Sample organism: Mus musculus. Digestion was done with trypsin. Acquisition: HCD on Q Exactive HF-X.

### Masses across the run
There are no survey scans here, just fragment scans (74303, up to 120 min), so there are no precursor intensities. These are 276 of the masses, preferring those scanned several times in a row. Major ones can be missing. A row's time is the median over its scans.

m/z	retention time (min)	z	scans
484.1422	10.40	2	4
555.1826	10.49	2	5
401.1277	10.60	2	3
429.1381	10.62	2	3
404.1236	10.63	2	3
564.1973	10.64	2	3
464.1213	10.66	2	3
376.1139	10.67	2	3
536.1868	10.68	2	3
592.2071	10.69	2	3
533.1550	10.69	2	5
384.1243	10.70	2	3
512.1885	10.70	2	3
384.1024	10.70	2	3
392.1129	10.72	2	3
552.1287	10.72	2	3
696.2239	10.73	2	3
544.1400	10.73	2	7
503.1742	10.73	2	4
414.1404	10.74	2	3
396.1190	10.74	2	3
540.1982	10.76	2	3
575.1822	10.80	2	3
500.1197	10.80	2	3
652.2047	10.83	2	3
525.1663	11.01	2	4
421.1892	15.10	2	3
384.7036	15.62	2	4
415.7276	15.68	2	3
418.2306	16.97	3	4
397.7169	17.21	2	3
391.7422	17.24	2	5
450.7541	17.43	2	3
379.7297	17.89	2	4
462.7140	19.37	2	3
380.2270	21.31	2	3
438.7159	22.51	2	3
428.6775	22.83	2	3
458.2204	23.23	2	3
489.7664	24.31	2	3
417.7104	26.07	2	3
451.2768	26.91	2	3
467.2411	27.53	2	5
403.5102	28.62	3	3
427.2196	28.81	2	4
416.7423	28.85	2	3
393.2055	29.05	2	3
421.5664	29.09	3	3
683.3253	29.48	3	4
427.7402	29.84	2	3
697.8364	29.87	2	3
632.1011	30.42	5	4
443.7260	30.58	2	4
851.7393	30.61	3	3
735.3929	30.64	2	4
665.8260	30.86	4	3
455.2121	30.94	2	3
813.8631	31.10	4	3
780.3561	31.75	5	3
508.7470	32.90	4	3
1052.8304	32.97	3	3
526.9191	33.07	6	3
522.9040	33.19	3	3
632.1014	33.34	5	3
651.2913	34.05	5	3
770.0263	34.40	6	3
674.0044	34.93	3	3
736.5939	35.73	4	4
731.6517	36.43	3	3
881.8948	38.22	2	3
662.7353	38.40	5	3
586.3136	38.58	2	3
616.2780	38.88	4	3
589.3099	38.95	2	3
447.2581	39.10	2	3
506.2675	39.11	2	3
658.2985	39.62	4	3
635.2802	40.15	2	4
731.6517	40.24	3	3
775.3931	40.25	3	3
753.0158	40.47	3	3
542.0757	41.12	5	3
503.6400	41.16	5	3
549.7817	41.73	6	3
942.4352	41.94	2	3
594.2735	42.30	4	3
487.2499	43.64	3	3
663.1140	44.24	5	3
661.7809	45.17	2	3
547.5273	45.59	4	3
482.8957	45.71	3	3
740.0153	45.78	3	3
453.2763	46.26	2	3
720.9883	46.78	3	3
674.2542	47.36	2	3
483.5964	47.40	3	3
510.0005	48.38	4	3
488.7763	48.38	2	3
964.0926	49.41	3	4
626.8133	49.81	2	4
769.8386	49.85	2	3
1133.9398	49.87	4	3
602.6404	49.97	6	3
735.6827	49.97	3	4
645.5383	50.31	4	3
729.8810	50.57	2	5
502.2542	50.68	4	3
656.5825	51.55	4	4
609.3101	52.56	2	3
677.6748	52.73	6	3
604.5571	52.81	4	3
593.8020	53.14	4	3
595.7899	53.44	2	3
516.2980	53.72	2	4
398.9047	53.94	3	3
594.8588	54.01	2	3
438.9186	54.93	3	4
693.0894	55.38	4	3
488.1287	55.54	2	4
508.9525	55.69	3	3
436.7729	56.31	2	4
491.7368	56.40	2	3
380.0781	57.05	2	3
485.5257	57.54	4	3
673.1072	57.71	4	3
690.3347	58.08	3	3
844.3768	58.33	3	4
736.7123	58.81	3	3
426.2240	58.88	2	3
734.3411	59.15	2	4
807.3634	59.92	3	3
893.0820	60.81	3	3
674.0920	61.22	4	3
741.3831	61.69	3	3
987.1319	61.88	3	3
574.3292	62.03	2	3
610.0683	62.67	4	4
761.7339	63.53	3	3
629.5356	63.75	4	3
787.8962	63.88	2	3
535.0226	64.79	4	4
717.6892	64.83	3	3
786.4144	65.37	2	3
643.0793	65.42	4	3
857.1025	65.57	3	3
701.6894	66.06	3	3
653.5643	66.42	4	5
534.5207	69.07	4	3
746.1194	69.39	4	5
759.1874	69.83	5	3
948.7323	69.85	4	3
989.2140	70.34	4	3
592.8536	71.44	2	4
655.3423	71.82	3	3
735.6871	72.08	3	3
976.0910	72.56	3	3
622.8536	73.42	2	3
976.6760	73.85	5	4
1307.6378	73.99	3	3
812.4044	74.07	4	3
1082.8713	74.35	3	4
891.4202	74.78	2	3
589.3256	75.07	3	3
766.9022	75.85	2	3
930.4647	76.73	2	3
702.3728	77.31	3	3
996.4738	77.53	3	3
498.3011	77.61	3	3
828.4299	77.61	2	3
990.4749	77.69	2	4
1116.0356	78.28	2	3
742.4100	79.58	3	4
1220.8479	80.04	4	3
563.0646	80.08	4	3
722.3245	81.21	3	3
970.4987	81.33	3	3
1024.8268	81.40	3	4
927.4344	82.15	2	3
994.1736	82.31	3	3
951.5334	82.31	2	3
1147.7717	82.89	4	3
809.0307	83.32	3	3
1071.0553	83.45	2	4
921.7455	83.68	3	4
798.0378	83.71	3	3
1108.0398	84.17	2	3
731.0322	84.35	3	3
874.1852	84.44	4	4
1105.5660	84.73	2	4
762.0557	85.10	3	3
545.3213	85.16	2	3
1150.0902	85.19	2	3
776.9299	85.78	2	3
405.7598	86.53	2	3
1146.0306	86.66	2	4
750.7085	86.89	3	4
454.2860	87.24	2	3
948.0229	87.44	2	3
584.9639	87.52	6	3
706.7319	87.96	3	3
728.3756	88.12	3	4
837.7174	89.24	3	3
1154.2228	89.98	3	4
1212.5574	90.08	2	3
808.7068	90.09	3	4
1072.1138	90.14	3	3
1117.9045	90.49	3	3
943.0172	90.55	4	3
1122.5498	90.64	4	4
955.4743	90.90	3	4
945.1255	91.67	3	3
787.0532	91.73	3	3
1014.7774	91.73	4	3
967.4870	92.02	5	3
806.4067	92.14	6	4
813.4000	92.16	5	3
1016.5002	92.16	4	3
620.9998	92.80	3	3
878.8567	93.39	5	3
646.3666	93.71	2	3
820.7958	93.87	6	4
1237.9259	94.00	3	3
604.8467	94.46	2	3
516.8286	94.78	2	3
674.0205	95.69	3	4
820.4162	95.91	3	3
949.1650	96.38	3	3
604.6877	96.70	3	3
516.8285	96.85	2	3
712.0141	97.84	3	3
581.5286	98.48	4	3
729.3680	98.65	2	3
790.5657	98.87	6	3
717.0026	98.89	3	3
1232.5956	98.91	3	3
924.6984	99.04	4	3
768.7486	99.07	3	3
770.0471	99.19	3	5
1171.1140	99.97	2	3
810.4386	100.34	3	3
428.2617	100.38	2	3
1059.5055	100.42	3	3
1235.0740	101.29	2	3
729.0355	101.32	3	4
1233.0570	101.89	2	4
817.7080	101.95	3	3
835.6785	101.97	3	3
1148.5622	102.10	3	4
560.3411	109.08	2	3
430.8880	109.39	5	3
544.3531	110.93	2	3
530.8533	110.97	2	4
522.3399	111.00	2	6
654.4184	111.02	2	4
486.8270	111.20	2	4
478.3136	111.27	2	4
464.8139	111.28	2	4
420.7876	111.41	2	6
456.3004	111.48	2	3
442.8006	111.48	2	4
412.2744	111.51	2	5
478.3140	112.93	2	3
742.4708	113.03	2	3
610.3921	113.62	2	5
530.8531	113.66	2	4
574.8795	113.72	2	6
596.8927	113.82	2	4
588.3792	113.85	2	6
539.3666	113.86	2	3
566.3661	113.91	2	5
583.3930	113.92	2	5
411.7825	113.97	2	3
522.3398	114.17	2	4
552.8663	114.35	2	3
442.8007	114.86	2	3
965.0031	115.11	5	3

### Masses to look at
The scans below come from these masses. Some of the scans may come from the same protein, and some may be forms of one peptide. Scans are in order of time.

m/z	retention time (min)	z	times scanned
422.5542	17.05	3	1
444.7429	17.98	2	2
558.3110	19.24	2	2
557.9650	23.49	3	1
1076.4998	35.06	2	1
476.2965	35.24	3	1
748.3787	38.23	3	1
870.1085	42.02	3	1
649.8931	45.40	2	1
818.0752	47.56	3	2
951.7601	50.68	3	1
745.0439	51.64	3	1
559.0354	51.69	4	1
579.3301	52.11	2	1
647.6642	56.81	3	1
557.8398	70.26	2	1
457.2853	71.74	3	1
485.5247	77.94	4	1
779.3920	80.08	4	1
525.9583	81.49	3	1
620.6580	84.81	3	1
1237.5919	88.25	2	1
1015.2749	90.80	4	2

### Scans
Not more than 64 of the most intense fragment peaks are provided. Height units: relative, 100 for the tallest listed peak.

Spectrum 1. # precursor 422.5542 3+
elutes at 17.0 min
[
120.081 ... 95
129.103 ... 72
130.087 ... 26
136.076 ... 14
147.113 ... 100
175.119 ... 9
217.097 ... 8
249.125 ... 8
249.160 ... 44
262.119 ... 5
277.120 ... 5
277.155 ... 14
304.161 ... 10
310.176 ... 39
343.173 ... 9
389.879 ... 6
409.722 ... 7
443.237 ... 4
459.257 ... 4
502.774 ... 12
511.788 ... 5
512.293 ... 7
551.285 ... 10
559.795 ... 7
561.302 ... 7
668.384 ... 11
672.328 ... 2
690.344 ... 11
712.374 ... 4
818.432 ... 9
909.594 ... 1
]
Peptide call: FNSVKEKEER
Confidence: confident, 99%
Annotated peaks: Imm-F at 120.08, y8++ at 502.77, y5 at 690.34, y9-NH3++ at 551.29, y2 at 304.16, y6 at 818.43, y1 at 175.12, y9++ at 559.80, y4 at 561.30, y6++ at 409.72, b2 at 262.12, y7++ at 459.26, y5-H2O at 672.33

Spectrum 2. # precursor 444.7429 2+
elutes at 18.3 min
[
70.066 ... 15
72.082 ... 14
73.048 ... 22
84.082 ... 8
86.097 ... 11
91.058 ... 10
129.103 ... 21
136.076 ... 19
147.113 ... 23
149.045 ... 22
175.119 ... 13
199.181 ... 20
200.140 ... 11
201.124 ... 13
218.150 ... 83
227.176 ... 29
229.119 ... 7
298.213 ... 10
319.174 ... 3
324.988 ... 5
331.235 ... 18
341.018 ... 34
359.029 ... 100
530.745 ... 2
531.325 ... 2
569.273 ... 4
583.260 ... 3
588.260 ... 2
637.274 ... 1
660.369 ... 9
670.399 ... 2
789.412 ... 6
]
Peptide call: VEELDRK
Confidence: fairly confident, 95%
Annotated peaks: y1 at 147.11, y1-H2O at 129.10, Imm-V at 72.08, a2 at 201.12, Imm-L/I at 86.10, y5 at 660.37, Imm-K-NH3 at 84.08, b2 at 229.12, y6 at 789.41, y4 at 531.33

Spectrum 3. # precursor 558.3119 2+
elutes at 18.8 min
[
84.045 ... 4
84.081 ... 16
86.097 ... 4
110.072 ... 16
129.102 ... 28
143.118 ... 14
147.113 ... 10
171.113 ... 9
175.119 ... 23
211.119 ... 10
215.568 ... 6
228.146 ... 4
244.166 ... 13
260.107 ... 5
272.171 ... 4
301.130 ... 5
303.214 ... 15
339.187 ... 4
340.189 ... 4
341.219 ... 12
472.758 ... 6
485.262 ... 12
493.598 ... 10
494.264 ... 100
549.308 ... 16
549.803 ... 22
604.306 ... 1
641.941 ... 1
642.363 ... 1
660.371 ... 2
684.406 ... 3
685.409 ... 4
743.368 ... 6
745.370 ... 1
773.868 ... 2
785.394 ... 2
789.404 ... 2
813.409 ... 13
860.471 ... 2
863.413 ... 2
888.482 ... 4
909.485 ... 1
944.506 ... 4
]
Against scan 2, the neutral mass is about 227.14 Da heavier. The peaks in common include scan 2's y1, y5 and y6.
Peptide call: ARVEELDRK
Confidence: confident, 99%
Annotated peaks: y1-H2O at 129.10, precursor-NH3++ at 549.80, precursor-H2O++ at 549.31, Imm-K-NH3 at 84.08, y2 at 303.21, b7 at 813.41, b8++ at 485.26, y1 at 147.11, b2-NH3 at 211.12, Imm-L/I at 86.10, y7 at 888.48, b2 at 228.15, Imm-E-H2O at 84.05, y6 at 789.40, y5 at 660.37, y5-H2O at 642.36

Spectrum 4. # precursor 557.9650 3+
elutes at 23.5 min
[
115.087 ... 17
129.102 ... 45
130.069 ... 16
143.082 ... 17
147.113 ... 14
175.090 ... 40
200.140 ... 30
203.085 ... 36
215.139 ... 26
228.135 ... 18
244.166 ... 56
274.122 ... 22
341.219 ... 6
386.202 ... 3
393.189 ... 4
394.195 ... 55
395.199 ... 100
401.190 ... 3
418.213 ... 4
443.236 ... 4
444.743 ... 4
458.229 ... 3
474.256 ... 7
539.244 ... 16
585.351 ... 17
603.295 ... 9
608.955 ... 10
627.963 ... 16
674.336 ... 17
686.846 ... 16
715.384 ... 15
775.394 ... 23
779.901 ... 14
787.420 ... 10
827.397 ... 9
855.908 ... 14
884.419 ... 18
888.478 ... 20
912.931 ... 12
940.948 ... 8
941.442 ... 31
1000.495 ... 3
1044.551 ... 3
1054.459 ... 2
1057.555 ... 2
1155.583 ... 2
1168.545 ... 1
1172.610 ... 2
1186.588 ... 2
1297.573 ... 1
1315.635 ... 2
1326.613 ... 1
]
Peptide call: IEEKQKELAETEPK
Confidence: confident, 99%
Annotated peaks: y2 at 244.17, y1-H2O at 129.10, a2 at 215.14, y6 at 674.34, y12++ at 715.38, y1 at 147.11, y13++ at 779.90, y7 at 787.42, y5 at 603.30, y4 at 474.26, b7++ at 443.24, internal EKQ at 386.20, y9 at 1044.55, y10 at 1172.61, y10-NH3 at 1155.58

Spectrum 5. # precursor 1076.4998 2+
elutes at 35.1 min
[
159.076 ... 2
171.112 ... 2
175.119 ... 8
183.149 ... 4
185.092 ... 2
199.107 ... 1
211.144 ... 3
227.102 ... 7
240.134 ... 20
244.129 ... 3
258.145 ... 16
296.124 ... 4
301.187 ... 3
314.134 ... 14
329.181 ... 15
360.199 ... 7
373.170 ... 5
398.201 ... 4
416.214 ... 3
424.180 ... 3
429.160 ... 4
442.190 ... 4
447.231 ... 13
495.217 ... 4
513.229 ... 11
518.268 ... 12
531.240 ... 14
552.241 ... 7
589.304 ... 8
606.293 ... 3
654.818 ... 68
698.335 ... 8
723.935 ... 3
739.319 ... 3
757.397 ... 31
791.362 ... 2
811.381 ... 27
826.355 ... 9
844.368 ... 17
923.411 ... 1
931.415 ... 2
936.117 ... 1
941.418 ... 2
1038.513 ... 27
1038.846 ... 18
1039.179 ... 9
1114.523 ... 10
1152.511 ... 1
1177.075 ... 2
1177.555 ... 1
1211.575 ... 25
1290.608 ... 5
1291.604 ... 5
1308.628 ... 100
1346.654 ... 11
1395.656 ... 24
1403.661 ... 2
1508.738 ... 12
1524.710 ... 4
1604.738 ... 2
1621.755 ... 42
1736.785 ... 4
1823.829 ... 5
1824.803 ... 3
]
Peptide call: ASVASDPESPPGGNEPAAASGQR
Confidence: confident, 99%
Annotated peaks: y14 at 1308.63, y14++ at 654.82, y17 at 1621.76, y8 at 757.40, y17++ at 811.38, y13 at 1211.58, y15 at 1395.66, b3-H2O at 240.13, b9 at 844.37, b3 at 258.15, b4 at 329.18, internal PES at 314.13, b6 at 531.24, y4 at 447.23, y5 at 518.27, b6-H2O at 513.23, y12 at 1114.52, b9-H2O at 826.36, y15++ at 698.34, y1 at 175.12, y6 at 589.30, y3 at 360.20, internal PPGGNE at 552.24, internal PE at 227.10, y14-NH3 at 1291.60, internal VASD at 373.17, y14-H2O at 1290.61, y19 at 1823.83, b5-H2O at 398.20, internal SDPE at 429.16, y18 at 1736.79, internal PES-H2O at 296.12, y16 at 1524.71, b5 at 416.21, a4 at 301.19, b8-H2O at 739.32, y13++ at 606.29, y17-NH3 at 1604.74, b2 at 159.08, internal SP at 185.09, internal VA at 171.11, b10 at 941.42, b13 at 1152.51, internal PE-CO at 199.11, b10-H2O at 923.41

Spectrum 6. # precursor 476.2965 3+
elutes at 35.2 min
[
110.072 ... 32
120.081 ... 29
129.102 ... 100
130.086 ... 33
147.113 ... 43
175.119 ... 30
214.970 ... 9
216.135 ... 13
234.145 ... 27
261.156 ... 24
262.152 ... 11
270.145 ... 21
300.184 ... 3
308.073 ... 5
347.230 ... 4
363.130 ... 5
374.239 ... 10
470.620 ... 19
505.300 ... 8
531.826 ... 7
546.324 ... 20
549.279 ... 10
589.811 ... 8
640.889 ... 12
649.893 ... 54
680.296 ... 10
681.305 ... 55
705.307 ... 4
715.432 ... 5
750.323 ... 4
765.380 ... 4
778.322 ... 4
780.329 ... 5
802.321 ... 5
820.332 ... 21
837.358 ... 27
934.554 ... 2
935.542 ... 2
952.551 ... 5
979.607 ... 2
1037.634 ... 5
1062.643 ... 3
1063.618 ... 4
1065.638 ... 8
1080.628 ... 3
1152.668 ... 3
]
Peptide call: KSQVRLPLGTLSK
Confidence: confident, 99%
Annotated peaks: y1-H2O at 129.10, y12++ at 649.89, y1 at 147.11, y1-NH3 at 130.09, y2 at 234.15, precursor-NH3+++ at 470.62, b2 at 216.14, b12++ at 640.89, y5 at 505.30, b10-H2O++ at 531.83, y7 at 715.43, b10-NH3 at 1063.62, y3 at 347.23, b10-H2O at 1062.64, b5++ at 300.18, b9 at 979.61

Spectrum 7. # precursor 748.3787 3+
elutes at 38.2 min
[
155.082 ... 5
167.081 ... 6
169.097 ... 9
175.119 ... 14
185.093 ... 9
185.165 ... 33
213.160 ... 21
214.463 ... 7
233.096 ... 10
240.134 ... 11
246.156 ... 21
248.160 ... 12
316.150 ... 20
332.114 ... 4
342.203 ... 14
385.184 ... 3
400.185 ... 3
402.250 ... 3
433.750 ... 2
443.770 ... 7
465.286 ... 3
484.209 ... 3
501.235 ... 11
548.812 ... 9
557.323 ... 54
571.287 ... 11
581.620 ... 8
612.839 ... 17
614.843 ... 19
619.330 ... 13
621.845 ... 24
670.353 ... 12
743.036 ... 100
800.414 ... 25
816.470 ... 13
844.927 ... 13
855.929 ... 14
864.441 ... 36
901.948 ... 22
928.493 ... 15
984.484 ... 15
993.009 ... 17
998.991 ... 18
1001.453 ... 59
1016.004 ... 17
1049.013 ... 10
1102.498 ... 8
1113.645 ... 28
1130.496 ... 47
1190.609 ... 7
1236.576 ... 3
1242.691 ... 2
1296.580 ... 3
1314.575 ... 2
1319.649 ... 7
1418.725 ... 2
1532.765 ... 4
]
Peptide call: LERGDVSEDEPSLGRLNQTK
Confidence: fairly confident, 90%
Annotated peaks: b9 at 1001.45, y10++ at 557.32, b10 at 1130.50, y10 at 1113.65, y11++ at 621.85, internal VSE at 316.15, y11-H2O++ at 612.84, y7 at 816.47, b6 at 670.35, y2 at 248.16, b5 at 571.29, b9++ at 501.24, b19++ at 1049.01, y10-NH3++ at 548.81, a10 at 1102.50, y8++ at 465.29, b12-H2O at 1296.58, b12 at 1314.58, y11 at 1242.69

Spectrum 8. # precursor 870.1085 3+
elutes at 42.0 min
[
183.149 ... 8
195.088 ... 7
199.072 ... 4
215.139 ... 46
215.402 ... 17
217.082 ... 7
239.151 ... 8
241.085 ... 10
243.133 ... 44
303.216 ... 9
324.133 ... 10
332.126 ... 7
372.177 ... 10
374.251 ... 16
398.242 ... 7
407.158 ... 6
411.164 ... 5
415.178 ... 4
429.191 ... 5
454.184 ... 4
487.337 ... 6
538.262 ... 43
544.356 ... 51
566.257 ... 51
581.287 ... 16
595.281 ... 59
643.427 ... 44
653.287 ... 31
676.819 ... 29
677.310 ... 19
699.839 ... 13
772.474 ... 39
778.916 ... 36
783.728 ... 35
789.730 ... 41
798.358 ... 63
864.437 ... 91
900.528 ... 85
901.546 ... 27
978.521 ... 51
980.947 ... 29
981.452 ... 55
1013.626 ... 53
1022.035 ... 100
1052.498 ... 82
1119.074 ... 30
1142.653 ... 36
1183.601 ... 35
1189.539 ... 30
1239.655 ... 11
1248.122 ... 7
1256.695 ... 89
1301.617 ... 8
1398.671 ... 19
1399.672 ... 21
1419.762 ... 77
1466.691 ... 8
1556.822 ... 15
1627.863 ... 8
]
Peptide call: LEEGHSSAVAAHYNELQEVGLAKR
Confidence: confident, 99%
Annotated peaks: y19++ at 1022.04, precursor-NH3+++ at 864.44, y11 at 1256.70, y8 at 900.53, b11 at 1052.50, y12 at 1419.76, b15++ at 798.36, b12++ at 595.28, b10 at 981.45, y9 at 1013.63, y18++ at 978.52, b5 at 566.26, y5 at 544.36, a2 at 215.14, b2 at 243.13, y6 at 643.43, a5 at 538.26, y7 at 772.47, y13++ at 778.92, y10 at 1142.65, y22++ at 1183.60, b6 at 653.29, y21++ at 1119.07, b13++ at 676.82, y3 at 374.25, y13 at 1556.82, y11-NH3 at 1239.66, internal EGH at 324.13, b3 at 372.18, y2 at 303.22, y14 at 1627.86, internal GH at 195.09, y23++ at 1248.12, y4 at 487.34, internal YNE at 407.16, internal EGHS at 411.16

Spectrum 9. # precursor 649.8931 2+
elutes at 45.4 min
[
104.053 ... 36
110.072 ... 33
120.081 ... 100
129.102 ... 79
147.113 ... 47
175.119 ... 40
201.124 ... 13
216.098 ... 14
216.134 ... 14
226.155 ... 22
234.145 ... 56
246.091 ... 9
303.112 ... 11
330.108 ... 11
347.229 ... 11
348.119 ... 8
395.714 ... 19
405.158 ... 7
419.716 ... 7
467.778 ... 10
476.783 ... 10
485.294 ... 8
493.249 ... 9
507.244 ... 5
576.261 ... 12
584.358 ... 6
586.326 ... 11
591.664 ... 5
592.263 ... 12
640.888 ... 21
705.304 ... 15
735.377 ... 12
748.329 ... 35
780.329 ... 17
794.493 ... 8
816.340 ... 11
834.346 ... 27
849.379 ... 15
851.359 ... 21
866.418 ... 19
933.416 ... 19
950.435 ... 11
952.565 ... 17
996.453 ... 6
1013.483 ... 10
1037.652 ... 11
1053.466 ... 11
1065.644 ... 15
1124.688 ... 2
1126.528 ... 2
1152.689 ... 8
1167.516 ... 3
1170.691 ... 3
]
Relative to scan 6, this peptide measures about 128.10 Da lighter. Shared peaks include scan 6's y1, y2 and y3.
Peptide call: SQVRLPLGTLSK
Confidence: confident, 99%
Annotated peaks: y1-H2O at 129.10, y2 at 234.15, y1 at 147.11, precursor-H2O++ at 640.89, b9 at 952.57, b10 at 1065.64, b2 at 216.10, y2-H2O at 216.13, a10 at 1037.65, y3 at 347.23, b9-H2O++ at 467.78, b9++ at 476.78, b11 at 1152.69, b7 at 794.49, b5 at 584.36, a11 at 1124.69

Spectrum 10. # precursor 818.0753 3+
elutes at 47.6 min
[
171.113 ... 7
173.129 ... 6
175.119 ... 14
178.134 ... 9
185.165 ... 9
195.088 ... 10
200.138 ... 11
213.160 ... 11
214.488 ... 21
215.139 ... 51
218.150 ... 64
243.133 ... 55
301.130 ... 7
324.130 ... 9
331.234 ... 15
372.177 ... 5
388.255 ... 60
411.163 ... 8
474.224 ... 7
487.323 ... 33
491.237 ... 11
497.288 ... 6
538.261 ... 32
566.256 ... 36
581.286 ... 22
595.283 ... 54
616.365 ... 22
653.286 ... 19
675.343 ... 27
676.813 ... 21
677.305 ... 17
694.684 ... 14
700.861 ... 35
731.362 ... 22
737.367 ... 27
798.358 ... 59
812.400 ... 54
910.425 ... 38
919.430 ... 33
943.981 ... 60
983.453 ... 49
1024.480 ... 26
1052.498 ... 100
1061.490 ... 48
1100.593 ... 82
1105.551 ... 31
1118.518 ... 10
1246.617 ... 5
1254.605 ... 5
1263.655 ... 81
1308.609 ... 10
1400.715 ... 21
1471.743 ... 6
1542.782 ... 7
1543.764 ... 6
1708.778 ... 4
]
Compared with scan 8, the neutral mass is about 156.10 Da lighter. Recurring here: scan 8's b2, b3, b5, b6, b11, b12++, b13++ and b15++. Moved by the same mass: that scan's y3 to 218.15 (y2 here), y4 to 331.23 (y3 here), y5 to 388.26 (y4 here), y6 to 487.32 (y5 here), y7 to 616.37 (y6 here).
Peptide call: LEEGHSSAVAAHYNELQEVGLAK
Confidence: confident, 99%
Annotated peaks: b11 at 1052.50, y10 at 1100.59, y11 at 1263.66, y2 at 218.15, y4 at 388.26, y18++ at 943.98, b15++ at 798.36, b2 at 243.13, precursor-NH3+++ at 812.40, b12++ at 595.28, a2 at 215.14, b18++ at 983.45, b20++ at 1061.49, b9 at 910.43, b5 at 566.26, y12++ at 700.86, y5 at 487.32, a5 at 538.26, y21++ at 1105.55, y21+++ at 737.37, y6 at 616.37, b13++ at 676.81, y12 at 1400.72, b6 at 653.29, y3 at 331.23, y2-H2O at 200.14, b10++ at 491.24, internal GH at 195.09, internal EGH at 324.13, internal EGHS at 411.16, y14 at 1542.78, internal AV at 171.11, internal HY at 301.13, y13 at 1471.74, b3 at 372.18, b16 at 1708.78

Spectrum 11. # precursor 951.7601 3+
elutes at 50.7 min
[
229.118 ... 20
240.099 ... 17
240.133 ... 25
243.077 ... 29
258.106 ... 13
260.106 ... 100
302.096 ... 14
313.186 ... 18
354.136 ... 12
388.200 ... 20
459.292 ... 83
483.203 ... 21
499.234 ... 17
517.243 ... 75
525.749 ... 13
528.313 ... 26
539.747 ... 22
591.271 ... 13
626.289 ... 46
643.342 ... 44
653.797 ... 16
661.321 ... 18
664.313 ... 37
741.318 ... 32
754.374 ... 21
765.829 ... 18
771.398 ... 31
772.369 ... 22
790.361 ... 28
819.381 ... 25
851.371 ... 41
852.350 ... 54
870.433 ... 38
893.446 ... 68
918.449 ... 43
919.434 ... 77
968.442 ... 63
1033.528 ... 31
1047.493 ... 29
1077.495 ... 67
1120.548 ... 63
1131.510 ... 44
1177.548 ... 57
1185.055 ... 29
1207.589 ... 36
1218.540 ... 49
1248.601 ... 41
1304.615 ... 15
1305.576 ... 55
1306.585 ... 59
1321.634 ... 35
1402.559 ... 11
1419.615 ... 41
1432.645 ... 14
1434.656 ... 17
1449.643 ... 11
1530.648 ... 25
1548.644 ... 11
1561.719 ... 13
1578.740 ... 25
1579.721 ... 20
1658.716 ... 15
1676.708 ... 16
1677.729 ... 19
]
Peptide call: no peptide assigned

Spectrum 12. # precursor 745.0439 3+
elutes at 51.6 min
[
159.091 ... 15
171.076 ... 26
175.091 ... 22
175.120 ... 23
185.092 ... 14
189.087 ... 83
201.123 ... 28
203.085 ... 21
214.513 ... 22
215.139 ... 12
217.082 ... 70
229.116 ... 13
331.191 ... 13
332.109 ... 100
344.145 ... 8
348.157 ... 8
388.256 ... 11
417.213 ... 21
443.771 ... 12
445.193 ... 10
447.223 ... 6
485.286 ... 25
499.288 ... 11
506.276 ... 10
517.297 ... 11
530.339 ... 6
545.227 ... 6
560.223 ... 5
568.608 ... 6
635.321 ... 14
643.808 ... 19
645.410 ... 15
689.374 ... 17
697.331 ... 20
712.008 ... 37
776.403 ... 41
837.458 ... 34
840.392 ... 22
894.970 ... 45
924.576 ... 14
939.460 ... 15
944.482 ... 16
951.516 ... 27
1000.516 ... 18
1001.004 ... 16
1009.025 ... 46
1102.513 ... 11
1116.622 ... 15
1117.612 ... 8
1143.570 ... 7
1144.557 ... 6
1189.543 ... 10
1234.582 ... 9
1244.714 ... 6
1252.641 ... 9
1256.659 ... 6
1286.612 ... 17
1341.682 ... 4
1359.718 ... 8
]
Peptide call: SEDLDNSIDKTEAGIKELQK
Confidence: fairly confident, 90%
Annotated peaks: b3 at 332.11, a2 at 189.09, b2 at 217.08, y18++ at 1009.03, y16++ at 894.97, y15++ at 837.46, internal SI at 201.12, y17++ at 951.52, y18-NH3++ at 1000.52, y10 at 1116.62, internal DL at 229.12, y8++ at 443.77, y3 at 388.26, y4-H2O at 499.29, y4 at 517.30, b4 at 445.19, internal DLD at 344.15, y11 at 1244.71, b5 at 560.22

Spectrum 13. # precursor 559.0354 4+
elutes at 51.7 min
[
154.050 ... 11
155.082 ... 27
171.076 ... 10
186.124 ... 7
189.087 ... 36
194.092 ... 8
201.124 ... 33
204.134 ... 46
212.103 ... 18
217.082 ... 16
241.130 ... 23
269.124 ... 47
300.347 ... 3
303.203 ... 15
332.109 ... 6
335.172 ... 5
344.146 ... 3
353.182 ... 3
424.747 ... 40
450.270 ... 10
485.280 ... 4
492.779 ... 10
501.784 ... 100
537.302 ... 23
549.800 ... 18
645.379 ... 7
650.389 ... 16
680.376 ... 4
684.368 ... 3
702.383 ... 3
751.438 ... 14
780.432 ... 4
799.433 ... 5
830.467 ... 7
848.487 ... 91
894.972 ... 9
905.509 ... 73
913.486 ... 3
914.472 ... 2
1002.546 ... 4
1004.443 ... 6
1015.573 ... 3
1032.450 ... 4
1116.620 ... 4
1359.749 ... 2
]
Same neutral mass as scan 12, in a different charge state and at about the same time. Shared peaks include that scan's b2, b3, y10 and y16++.
Peptide call: SEDLDNSIDKTEAGIKELQK
Confidence: fairly confident, 90%
Annotated peaks: a2 at 189.09, b2 at 217.08, y16++ at 894.97, b3 at 332.11, y14++ at 780.43, y12++ at 680.38, y10 at 1116.62, y9 at 1015.57, y12 at 1359.75
Apparently also in the isolation window: GGPGPTLSFVGK (2+, m/z 558.81): y2 at 204.13, b3 at 212.10, b4 at 269.12, y3 at 303.20, y4 at 450.27, y5 at 537.30, y6 at 650.39, y7 at 751.44, y8 at 848.49, y9 at 905.51

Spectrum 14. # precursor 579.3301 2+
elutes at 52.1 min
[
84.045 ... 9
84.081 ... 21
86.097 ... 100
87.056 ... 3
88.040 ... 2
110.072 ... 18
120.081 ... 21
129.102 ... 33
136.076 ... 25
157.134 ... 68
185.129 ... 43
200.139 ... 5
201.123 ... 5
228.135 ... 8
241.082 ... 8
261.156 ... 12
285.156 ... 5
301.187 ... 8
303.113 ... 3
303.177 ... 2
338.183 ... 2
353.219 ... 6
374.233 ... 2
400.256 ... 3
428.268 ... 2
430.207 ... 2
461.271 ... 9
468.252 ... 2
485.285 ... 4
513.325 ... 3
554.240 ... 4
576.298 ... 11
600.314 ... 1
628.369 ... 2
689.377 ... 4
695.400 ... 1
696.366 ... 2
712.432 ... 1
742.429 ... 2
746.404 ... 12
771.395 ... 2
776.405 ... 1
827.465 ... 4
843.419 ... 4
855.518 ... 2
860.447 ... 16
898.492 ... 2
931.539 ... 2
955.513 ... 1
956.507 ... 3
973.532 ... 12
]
Peptide call: AILNGIDSINK
Confidence: confident, 99%
Annotated peaks: Imm-L/I at 86.10, a2 at 157.13, b2 at 185.13, y1-H2O at 129.10, Imm-K-NH3 at 84.08, y8 at 860.45, y9 at 973.53, y2 at 261.16, y7 at 746.40, y5 at 576.30, y4 at 461.27, internal LN at 228.14, internal SI at 201.12, internal LNG at 285.16, internal LN-CO at 200.14, y8-NH3 at 843.42, y6 at 689.38, y9-NH3 at 956.51, Imm-N at 87.06, Imm-D at 88.04, y9-H2O at 955.51

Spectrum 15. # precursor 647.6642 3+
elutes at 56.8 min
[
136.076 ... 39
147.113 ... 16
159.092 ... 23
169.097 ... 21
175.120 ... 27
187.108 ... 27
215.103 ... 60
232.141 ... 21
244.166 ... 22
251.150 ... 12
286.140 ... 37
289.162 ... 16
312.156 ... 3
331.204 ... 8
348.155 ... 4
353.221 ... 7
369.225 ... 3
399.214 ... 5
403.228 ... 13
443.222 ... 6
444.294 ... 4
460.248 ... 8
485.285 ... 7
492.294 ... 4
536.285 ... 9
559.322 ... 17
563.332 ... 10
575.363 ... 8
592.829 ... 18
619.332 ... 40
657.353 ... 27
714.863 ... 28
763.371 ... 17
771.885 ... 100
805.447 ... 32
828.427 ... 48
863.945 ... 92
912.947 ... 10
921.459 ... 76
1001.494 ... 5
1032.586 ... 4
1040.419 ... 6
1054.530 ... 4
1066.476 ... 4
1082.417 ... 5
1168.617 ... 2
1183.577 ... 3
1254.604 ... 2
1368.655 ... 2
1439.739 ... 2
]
Peptide call: VDALNDEIRQLQQENR
Confidence: confident, 99%
Annotated peaks: y12++ at 771.89, y14++ at 863.95, y15++ at 921.46, b2 at 215.10, y13++ at 828.43, b3 at 286.14, y11++ at 714.86, a2 at 187.11, y10++ at 657.35, y1 at 175.12, y9++ at 592.83, y12-NH3++ at 763.37, y2 at 289.16, y15-NH3++ at 912.95, y8++ at 536.29, y8-NH3 at 1054.53

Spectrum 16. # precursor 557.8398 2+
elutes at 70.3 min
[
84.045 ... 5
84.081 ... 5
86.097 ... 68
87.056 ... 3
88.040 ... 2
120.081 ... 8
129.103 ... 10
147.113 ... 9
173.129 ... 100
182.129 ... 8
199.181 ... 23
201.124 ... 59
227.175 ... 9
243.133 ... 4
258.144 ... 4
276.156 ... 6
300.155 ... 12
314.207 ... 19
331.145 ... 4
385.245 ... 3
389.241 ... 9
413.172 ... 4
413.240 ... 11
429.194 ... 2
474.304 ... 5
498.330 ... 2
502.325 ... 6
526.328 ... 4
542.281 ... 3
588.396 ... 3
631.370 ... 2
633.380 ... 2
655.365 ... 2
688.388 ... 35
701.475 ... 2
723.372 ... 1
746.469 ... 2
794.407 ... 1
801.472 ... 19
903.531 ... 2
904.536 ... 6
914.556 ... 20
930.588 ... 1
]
Peptide call: SILIGEILEK
Confidence: confident, 99%
Annotated peaks: a2 at 173.13, Imm-L/I at 86.10, b2 at 201.12, y6 at 688.39, internal IL-CO at 199.18, y8 at 914.56, y7 at 801.47, b3 at 314.21, internal IGE at 300.16, internal LIGE at 413.24, y1-H2O at 129.10, y3 at 389.24, y1 at 147.11, internal IL at 227.18, y2 at 276.16, y4 at 502.33, Imm-K-NH3 at 84.08, Imm-E-H2O at 84.05, y2-H2O at 258.14, internal EI at 243.13, y5 at 631.37

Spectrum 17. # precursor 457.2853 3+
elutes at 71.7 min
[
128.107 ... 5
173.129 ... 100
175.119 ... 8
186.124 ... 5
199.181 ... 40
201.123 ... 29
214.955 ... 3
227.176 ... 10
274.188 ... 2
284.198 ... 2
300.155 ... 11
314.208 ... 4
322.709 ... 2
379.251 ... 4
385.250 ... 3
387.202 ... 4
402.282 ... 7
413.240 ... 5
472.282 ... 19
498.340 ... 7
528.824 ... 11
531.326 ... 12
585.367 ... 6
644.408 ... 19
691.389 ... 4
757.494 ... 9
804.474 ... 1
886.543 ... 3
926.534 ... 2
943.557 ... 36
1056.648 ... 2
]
Against scan 16, this peptide measures about 255.17 Da heavier. Shared peaks include scan 16's b2 and b3. Shifted by that mass: that scan's y1 to 402.28 (y3 here), y2 to 531.33 (y4 here), y3 to 644.41 (y5 here), y4 to 757.49 (y6 here), y5 to 886.54 (y7 here).
Peptide call: SILIGEILEKVR
Confidence: confident, 99%
Annotated peaks: a2 at 173.13, internal IL-CO at 199.18, y8 at 943.56, b2 at 201.12, y8++ at 472.28, y5 at 644.41, y4 at 531.33, y9++ at 528.82, internal IGE at 300.16, internal IL at 227.18, y6 at 757.49, y1 at 175.12, y3 at 402.28, y10++ at 585.37, internal LIGE at 413.24, b3 at 314.21, y6++ at 379.25, y7 at 886.54, internal LIG at 284.20, y2 at 274.19, y5++ at 322.71, y9 at 1056.65, y8-NH3 at 926.53

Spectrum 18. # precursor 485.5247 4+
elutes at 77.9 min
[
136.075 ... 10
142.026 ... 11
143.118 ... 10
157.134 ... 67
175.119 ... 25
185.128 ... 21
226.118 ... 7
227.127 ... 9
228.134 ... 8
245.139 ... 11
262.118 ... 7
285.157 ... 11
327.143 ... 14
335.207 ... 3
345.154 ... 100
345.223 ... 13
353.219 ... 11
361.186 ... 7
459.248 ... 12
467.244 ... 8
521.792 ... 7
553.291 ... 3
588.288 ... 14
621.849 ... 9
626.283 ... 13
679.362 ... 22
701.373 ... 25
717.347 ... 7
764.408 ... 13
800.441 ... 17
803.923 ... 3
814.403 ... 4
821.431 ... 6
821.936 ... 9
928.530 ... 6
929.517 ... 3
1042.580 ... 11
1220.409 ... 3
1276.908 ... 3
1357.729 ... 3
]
Against scan 14, the neutral mass is about 781.42 Da heavier. Shared peaks include scan 14's b2. Shifted by that mass: that scan's y2 to 1042.58 (y8 here), y5 to 1357.73 (y11 here).
Peptide call: AILNGIDSINKVLEHFR
Confidence: confident, 99%
Annotated peaks: a2 at 157.13, y5 at 701.37, y1 at 175.12, y11++ at 679.36, b2 at 185.13, y6 at 800.44, y4 at 588.29, y13++ at 764.41, y3 at 459.25, internal LNG at 285.16, y8 at 1042.58, y14++ M+1 at 821.94, y10++ at 621.85, internal LN at 228.13, y8++ at 521.79, y7 at 928.53, y14++ at 821.43, y11 at 1357.73

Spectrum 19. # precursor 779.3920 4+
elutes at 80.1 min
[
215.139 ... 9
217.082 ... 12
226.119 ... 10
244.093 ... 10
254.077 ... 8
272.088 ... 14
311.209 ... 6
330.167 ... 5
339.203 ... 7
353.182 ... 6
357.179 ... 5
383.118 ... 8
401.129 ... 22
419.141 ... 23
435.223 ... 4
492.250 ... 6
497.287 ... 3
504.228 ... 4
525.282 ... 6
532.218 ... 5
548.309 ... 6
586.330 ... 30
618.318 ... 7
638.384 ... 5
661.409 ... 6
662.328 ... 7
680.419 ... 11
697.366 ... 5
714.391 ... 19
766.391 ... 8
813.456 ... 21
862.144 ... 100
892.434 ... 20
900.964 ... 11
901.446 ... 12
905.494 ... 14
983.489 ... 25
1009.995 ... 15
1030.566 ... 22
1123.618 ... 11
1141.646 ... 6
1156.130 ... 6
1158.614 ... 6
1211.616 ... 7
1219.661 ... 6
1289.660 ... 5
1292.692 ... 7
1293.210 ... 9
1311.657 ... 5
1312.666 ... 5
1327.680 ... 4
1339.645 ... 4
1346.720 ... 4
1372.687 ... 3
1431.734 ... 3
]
Peptide call: NIERINNEIDQLMNQMQQIETQQRK
Confidence: fairly confident, 90%
Annotated peaks: b8 at 983.49, y8 at 1030.57, y16++ at 1010.00, y12++ at 766.39, b10 at 1211.62, b8++ at 492.25, y9 at 1158.61, y10 at 1289.66, b3 at 357.18, b11 at 1339.65

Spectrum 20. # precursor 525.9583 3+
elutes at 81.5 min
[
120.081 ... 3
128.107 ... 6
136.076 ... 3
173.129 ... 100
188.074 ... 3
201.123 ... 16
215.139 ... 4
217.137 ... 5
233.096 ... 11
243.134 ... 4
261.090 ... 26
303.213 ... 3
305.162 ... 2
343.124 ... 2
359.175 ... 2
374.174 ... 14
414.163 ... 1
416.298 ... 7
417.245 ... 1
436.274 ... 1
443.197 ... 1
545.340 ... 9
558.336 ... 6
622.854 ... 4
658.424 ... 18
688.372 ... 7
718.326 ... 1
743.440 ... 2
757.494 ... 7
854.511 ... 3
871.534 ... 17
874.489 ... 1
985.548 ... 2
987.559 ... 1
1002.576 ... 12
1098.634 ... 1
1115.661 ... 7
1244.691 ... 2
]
Peptide call: SIMELMNVLELRK
Confidence: confident, 99%
Annotated peaks: a2 at 173.13, internal ME at 261.09, y5 at 658.42, y7 at 871.53, b2 at 201.12, internal IME at 374.17, y8 at 1002.58, internal ME-CO at 233.10, y4 at 545.34, y9 at 1115.66, y11++ at 688.37, y3 at 416.30, y6 at 757.49, y9++ at 558.34, internal EL-CO at 215.14, internal EL at 243.13, y10++ at 622.85, y2 at 303.21, y7-NH3 at 854.51, internal LMN at 359.18, y10 at 1244.69, y8-NH3 at 985.55, y9-NH3 at 1098.63, y7++ at 436.27, b4-H2O at 443.20

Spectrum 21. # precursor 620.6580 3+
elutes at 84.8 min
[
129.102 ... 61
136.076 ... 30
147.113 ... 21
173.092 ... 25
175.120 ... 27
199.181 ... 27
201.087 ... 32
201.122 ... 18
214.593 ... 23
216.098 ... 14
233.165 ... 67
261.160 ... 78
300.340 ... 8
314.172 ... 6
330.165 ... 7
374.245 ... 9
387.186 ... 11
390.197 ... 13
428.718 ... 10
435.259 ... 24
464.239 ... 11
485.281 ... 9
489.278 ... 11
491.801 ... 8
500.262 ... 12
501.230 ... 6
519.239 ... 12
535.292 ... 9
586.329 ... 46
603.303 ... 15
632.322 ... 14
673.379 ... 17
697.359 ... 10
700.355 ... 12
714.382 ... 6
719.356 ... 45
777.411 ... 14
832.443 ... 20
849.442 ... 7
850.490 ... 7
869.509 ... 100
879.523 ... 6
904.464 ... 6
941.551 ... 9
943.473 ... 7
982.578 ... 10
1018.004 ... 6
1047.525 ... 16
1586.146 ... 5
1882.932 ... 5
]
Peptide call: AELGTDLLSQLSLEDQK
Confidence: confident, 99%
Annotated peaks: y1-H2O at 129.10, y6 at 719.36, b2 at 201.09, a2 at 173.09, y1 at 147.11, y7 at 832.44, y9 at 1047.53, y5 at 632.32, y3 at 390.20, y4 at 519.24, b7 at 700.36, internal LGTD at 387.19, internal TDL at 330.17, y8-NH3 at 943.47, b3 at 314.17, y4-H2O at 501.23

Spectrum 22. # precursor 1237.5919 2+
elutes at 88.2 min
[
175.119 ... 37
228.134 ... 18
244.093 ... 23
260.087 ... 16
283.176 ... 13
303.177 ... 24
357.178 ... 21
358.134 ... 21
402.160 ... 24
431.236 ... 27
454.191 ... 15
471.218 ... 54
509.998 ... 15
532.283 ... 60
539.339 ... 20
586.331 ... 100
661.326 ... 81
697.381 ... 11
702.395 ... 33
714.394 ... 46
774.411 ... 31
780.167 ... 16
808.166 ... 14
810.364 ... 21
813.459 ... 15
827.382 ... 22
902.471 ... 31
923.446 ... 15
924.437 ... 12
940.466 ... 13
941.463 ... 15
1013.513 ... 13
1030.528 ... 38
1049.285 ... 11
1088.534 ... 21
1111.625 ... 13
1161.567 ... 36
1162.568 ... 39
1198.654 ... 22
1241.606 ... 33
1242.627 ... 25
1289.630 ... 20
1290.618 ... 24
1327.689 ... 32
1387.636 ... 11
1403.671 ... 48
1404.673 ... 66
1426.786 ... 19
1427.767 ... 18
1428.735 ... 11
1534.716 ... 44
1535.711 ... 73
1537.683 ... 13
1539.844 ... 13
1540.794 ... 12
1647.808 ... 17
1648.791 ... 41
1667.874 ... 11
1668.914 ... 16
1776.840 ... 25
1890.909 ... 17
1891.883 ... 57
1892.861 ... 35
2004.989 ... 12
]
Peptide call: INNEIDQLMNQMQQIETQQR
Confidence: confident, 99%
Annotated peaks: y5 at 661.33, y12 M+1 at 1535.71, y11 M+1 at 1404.67, y4 at 532.28, b4 at 471.22, y11 at 1403.67, y12 at 1534.72, y9 M+1 at 1162.57, y8 at 1030.53, y1 at 175.12, y9 at 1161.57, y6 at 774.41, y7 at 902.47, y3 at 431.24, y2 at 303.18, b7 at 827.38, internal NNE at 358.13, b7-NH3 at 810.36, internal NEI at 357.18, y10 at 1289.63, b2 at 228.13, y13 at 1647.81, b8-NH3 at 923.45, b8 M+1 at 941.46, b4-NH3 at 454.19, b8 at 940.47

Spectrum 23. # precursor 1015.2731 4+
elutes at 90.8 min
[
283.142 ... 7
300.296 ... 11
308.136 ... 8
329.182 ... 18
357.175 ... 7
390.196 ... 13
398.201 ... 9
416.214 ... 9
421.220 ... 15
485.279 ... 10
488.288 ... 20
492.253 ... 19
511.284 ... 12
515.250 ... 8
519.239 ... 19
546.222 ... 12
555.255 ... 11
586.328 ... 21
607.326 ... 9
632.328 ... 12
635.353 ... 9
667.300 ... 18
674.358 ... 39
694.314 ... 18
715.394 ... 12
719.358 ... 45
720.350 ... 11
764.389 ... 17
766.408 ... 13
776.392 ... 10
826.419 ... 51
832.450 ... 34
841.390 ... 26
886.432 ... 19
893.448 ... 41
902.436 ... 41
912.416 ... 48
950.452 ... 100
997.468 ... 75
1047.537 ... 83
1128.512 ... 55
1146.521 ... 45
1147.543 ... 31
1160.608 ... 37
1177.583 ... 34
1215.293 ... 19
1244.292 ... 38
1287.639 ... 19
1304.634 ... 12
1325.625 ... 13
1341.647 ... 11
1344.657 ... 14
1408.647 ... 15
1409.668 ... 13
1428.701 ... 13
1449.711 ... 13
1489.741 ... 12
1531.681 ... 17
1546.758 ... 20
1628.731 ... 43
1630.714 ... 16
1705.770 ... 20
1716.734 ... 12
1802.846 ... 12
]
Compared with scan 21, this peptide measures about 2198.11 Da heavier. The peaks in common include scan 21's y3, y4, y5, y6, y7 and y9.
Peptide call: SLQSLEASLHAMESTRESLKAELGTDLLSQLSLEDQK
Confidence: fairly confident, 90%
Annotated peaks: y9 at 1047.54, y6 at 719.36, y10 at 1160.61, y7 at 832.45, y4 at 519.24, b3 at 329.18, b27++ at 1449.71, y3 at 390.20, y5 at 632.33, b36+++ at 1304.63, b5-H2O at 511.28, b4-H2O at 398.20, b4 at 416.21

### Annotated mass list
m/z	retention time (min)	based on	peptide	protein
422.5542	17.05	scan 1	FNSVKEKEER	Smc3
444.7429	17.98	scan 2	VEELDRK	Smc3
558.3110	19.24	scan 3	ARVEELDRK	Smc3
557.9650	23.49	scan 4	IEEKQKELAETEPK	Smc3
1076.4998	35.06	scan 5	ASVASDPESPPGGNEPAAASGQR	Rnmt
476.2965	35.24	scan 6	KSQVRLPLGTLSK	Rnmt
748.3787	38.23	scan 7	LERGDVSEDEPSLGRLNQTK	Rnmt
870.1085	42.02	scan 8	LEEGHSSAVAAHYNELQEVGLAKR	Rnmt
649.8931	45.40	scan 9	SQVRLPLGTLSK	Rnmt
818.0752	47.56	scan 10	LEEGHSSAVAAHYNELQEVGLAK	Rnmt
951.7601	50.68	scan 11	no label	-
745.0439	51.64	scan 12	SEDLDNSIDKTEAGIKELQK	Smc3
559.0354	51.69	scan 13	SEDLDNSIDKTEAGIKELQK	Smc3
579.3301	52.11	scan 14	AILNGIDSINK	Smc3
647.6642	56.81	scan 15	VDALNDEIRQLQQENR	Smc3
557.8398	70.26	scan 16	SILIGEILEK	Rnmt
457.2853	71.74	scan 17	SILIGEILEKVR	Rnmt
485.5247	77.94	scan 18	AILNGIDSINKVLEHFR	Smc3
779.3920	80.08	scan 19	NIERINNEIDQLMNQMQQIETQQRK	Smc3
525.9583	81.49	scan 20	SIMELMNVLELRK	Smc3
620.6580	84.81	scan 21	AELGTDLLSQLSLEDQK	Smc3
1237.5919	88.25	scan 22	INNEIDQLMNQMQQIETQQR	Smc3
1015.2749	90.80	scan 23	SLQSLEASLHAMESTRESLKAELGTDLLSQLSLEDQK	Smc3

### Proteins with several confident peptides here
- Scans 1, 2, 3, 4, 12, 13, 14, 15, 18, 19, 20, 21, 22 and 23: 13 peptides of Structural maintenance of chromosomes protein 3 (Smc3, Q9CW03). These scans cover residues 337-360, 446-454, 504-520, 703-727, 759-795, 797-812, 880-899 and 1013-1025 of its 1217 residues.
- Scans 5, 6, 7, 8, 9, 10, 16 and 17: 8 peptides of mRNA cap guanine-N(7) methyltransferase (Rnmt, Q9D0L8). These scans cover residues 7-29, 94-113, 130-153, 170-181 and 435-447 of its 465 residues.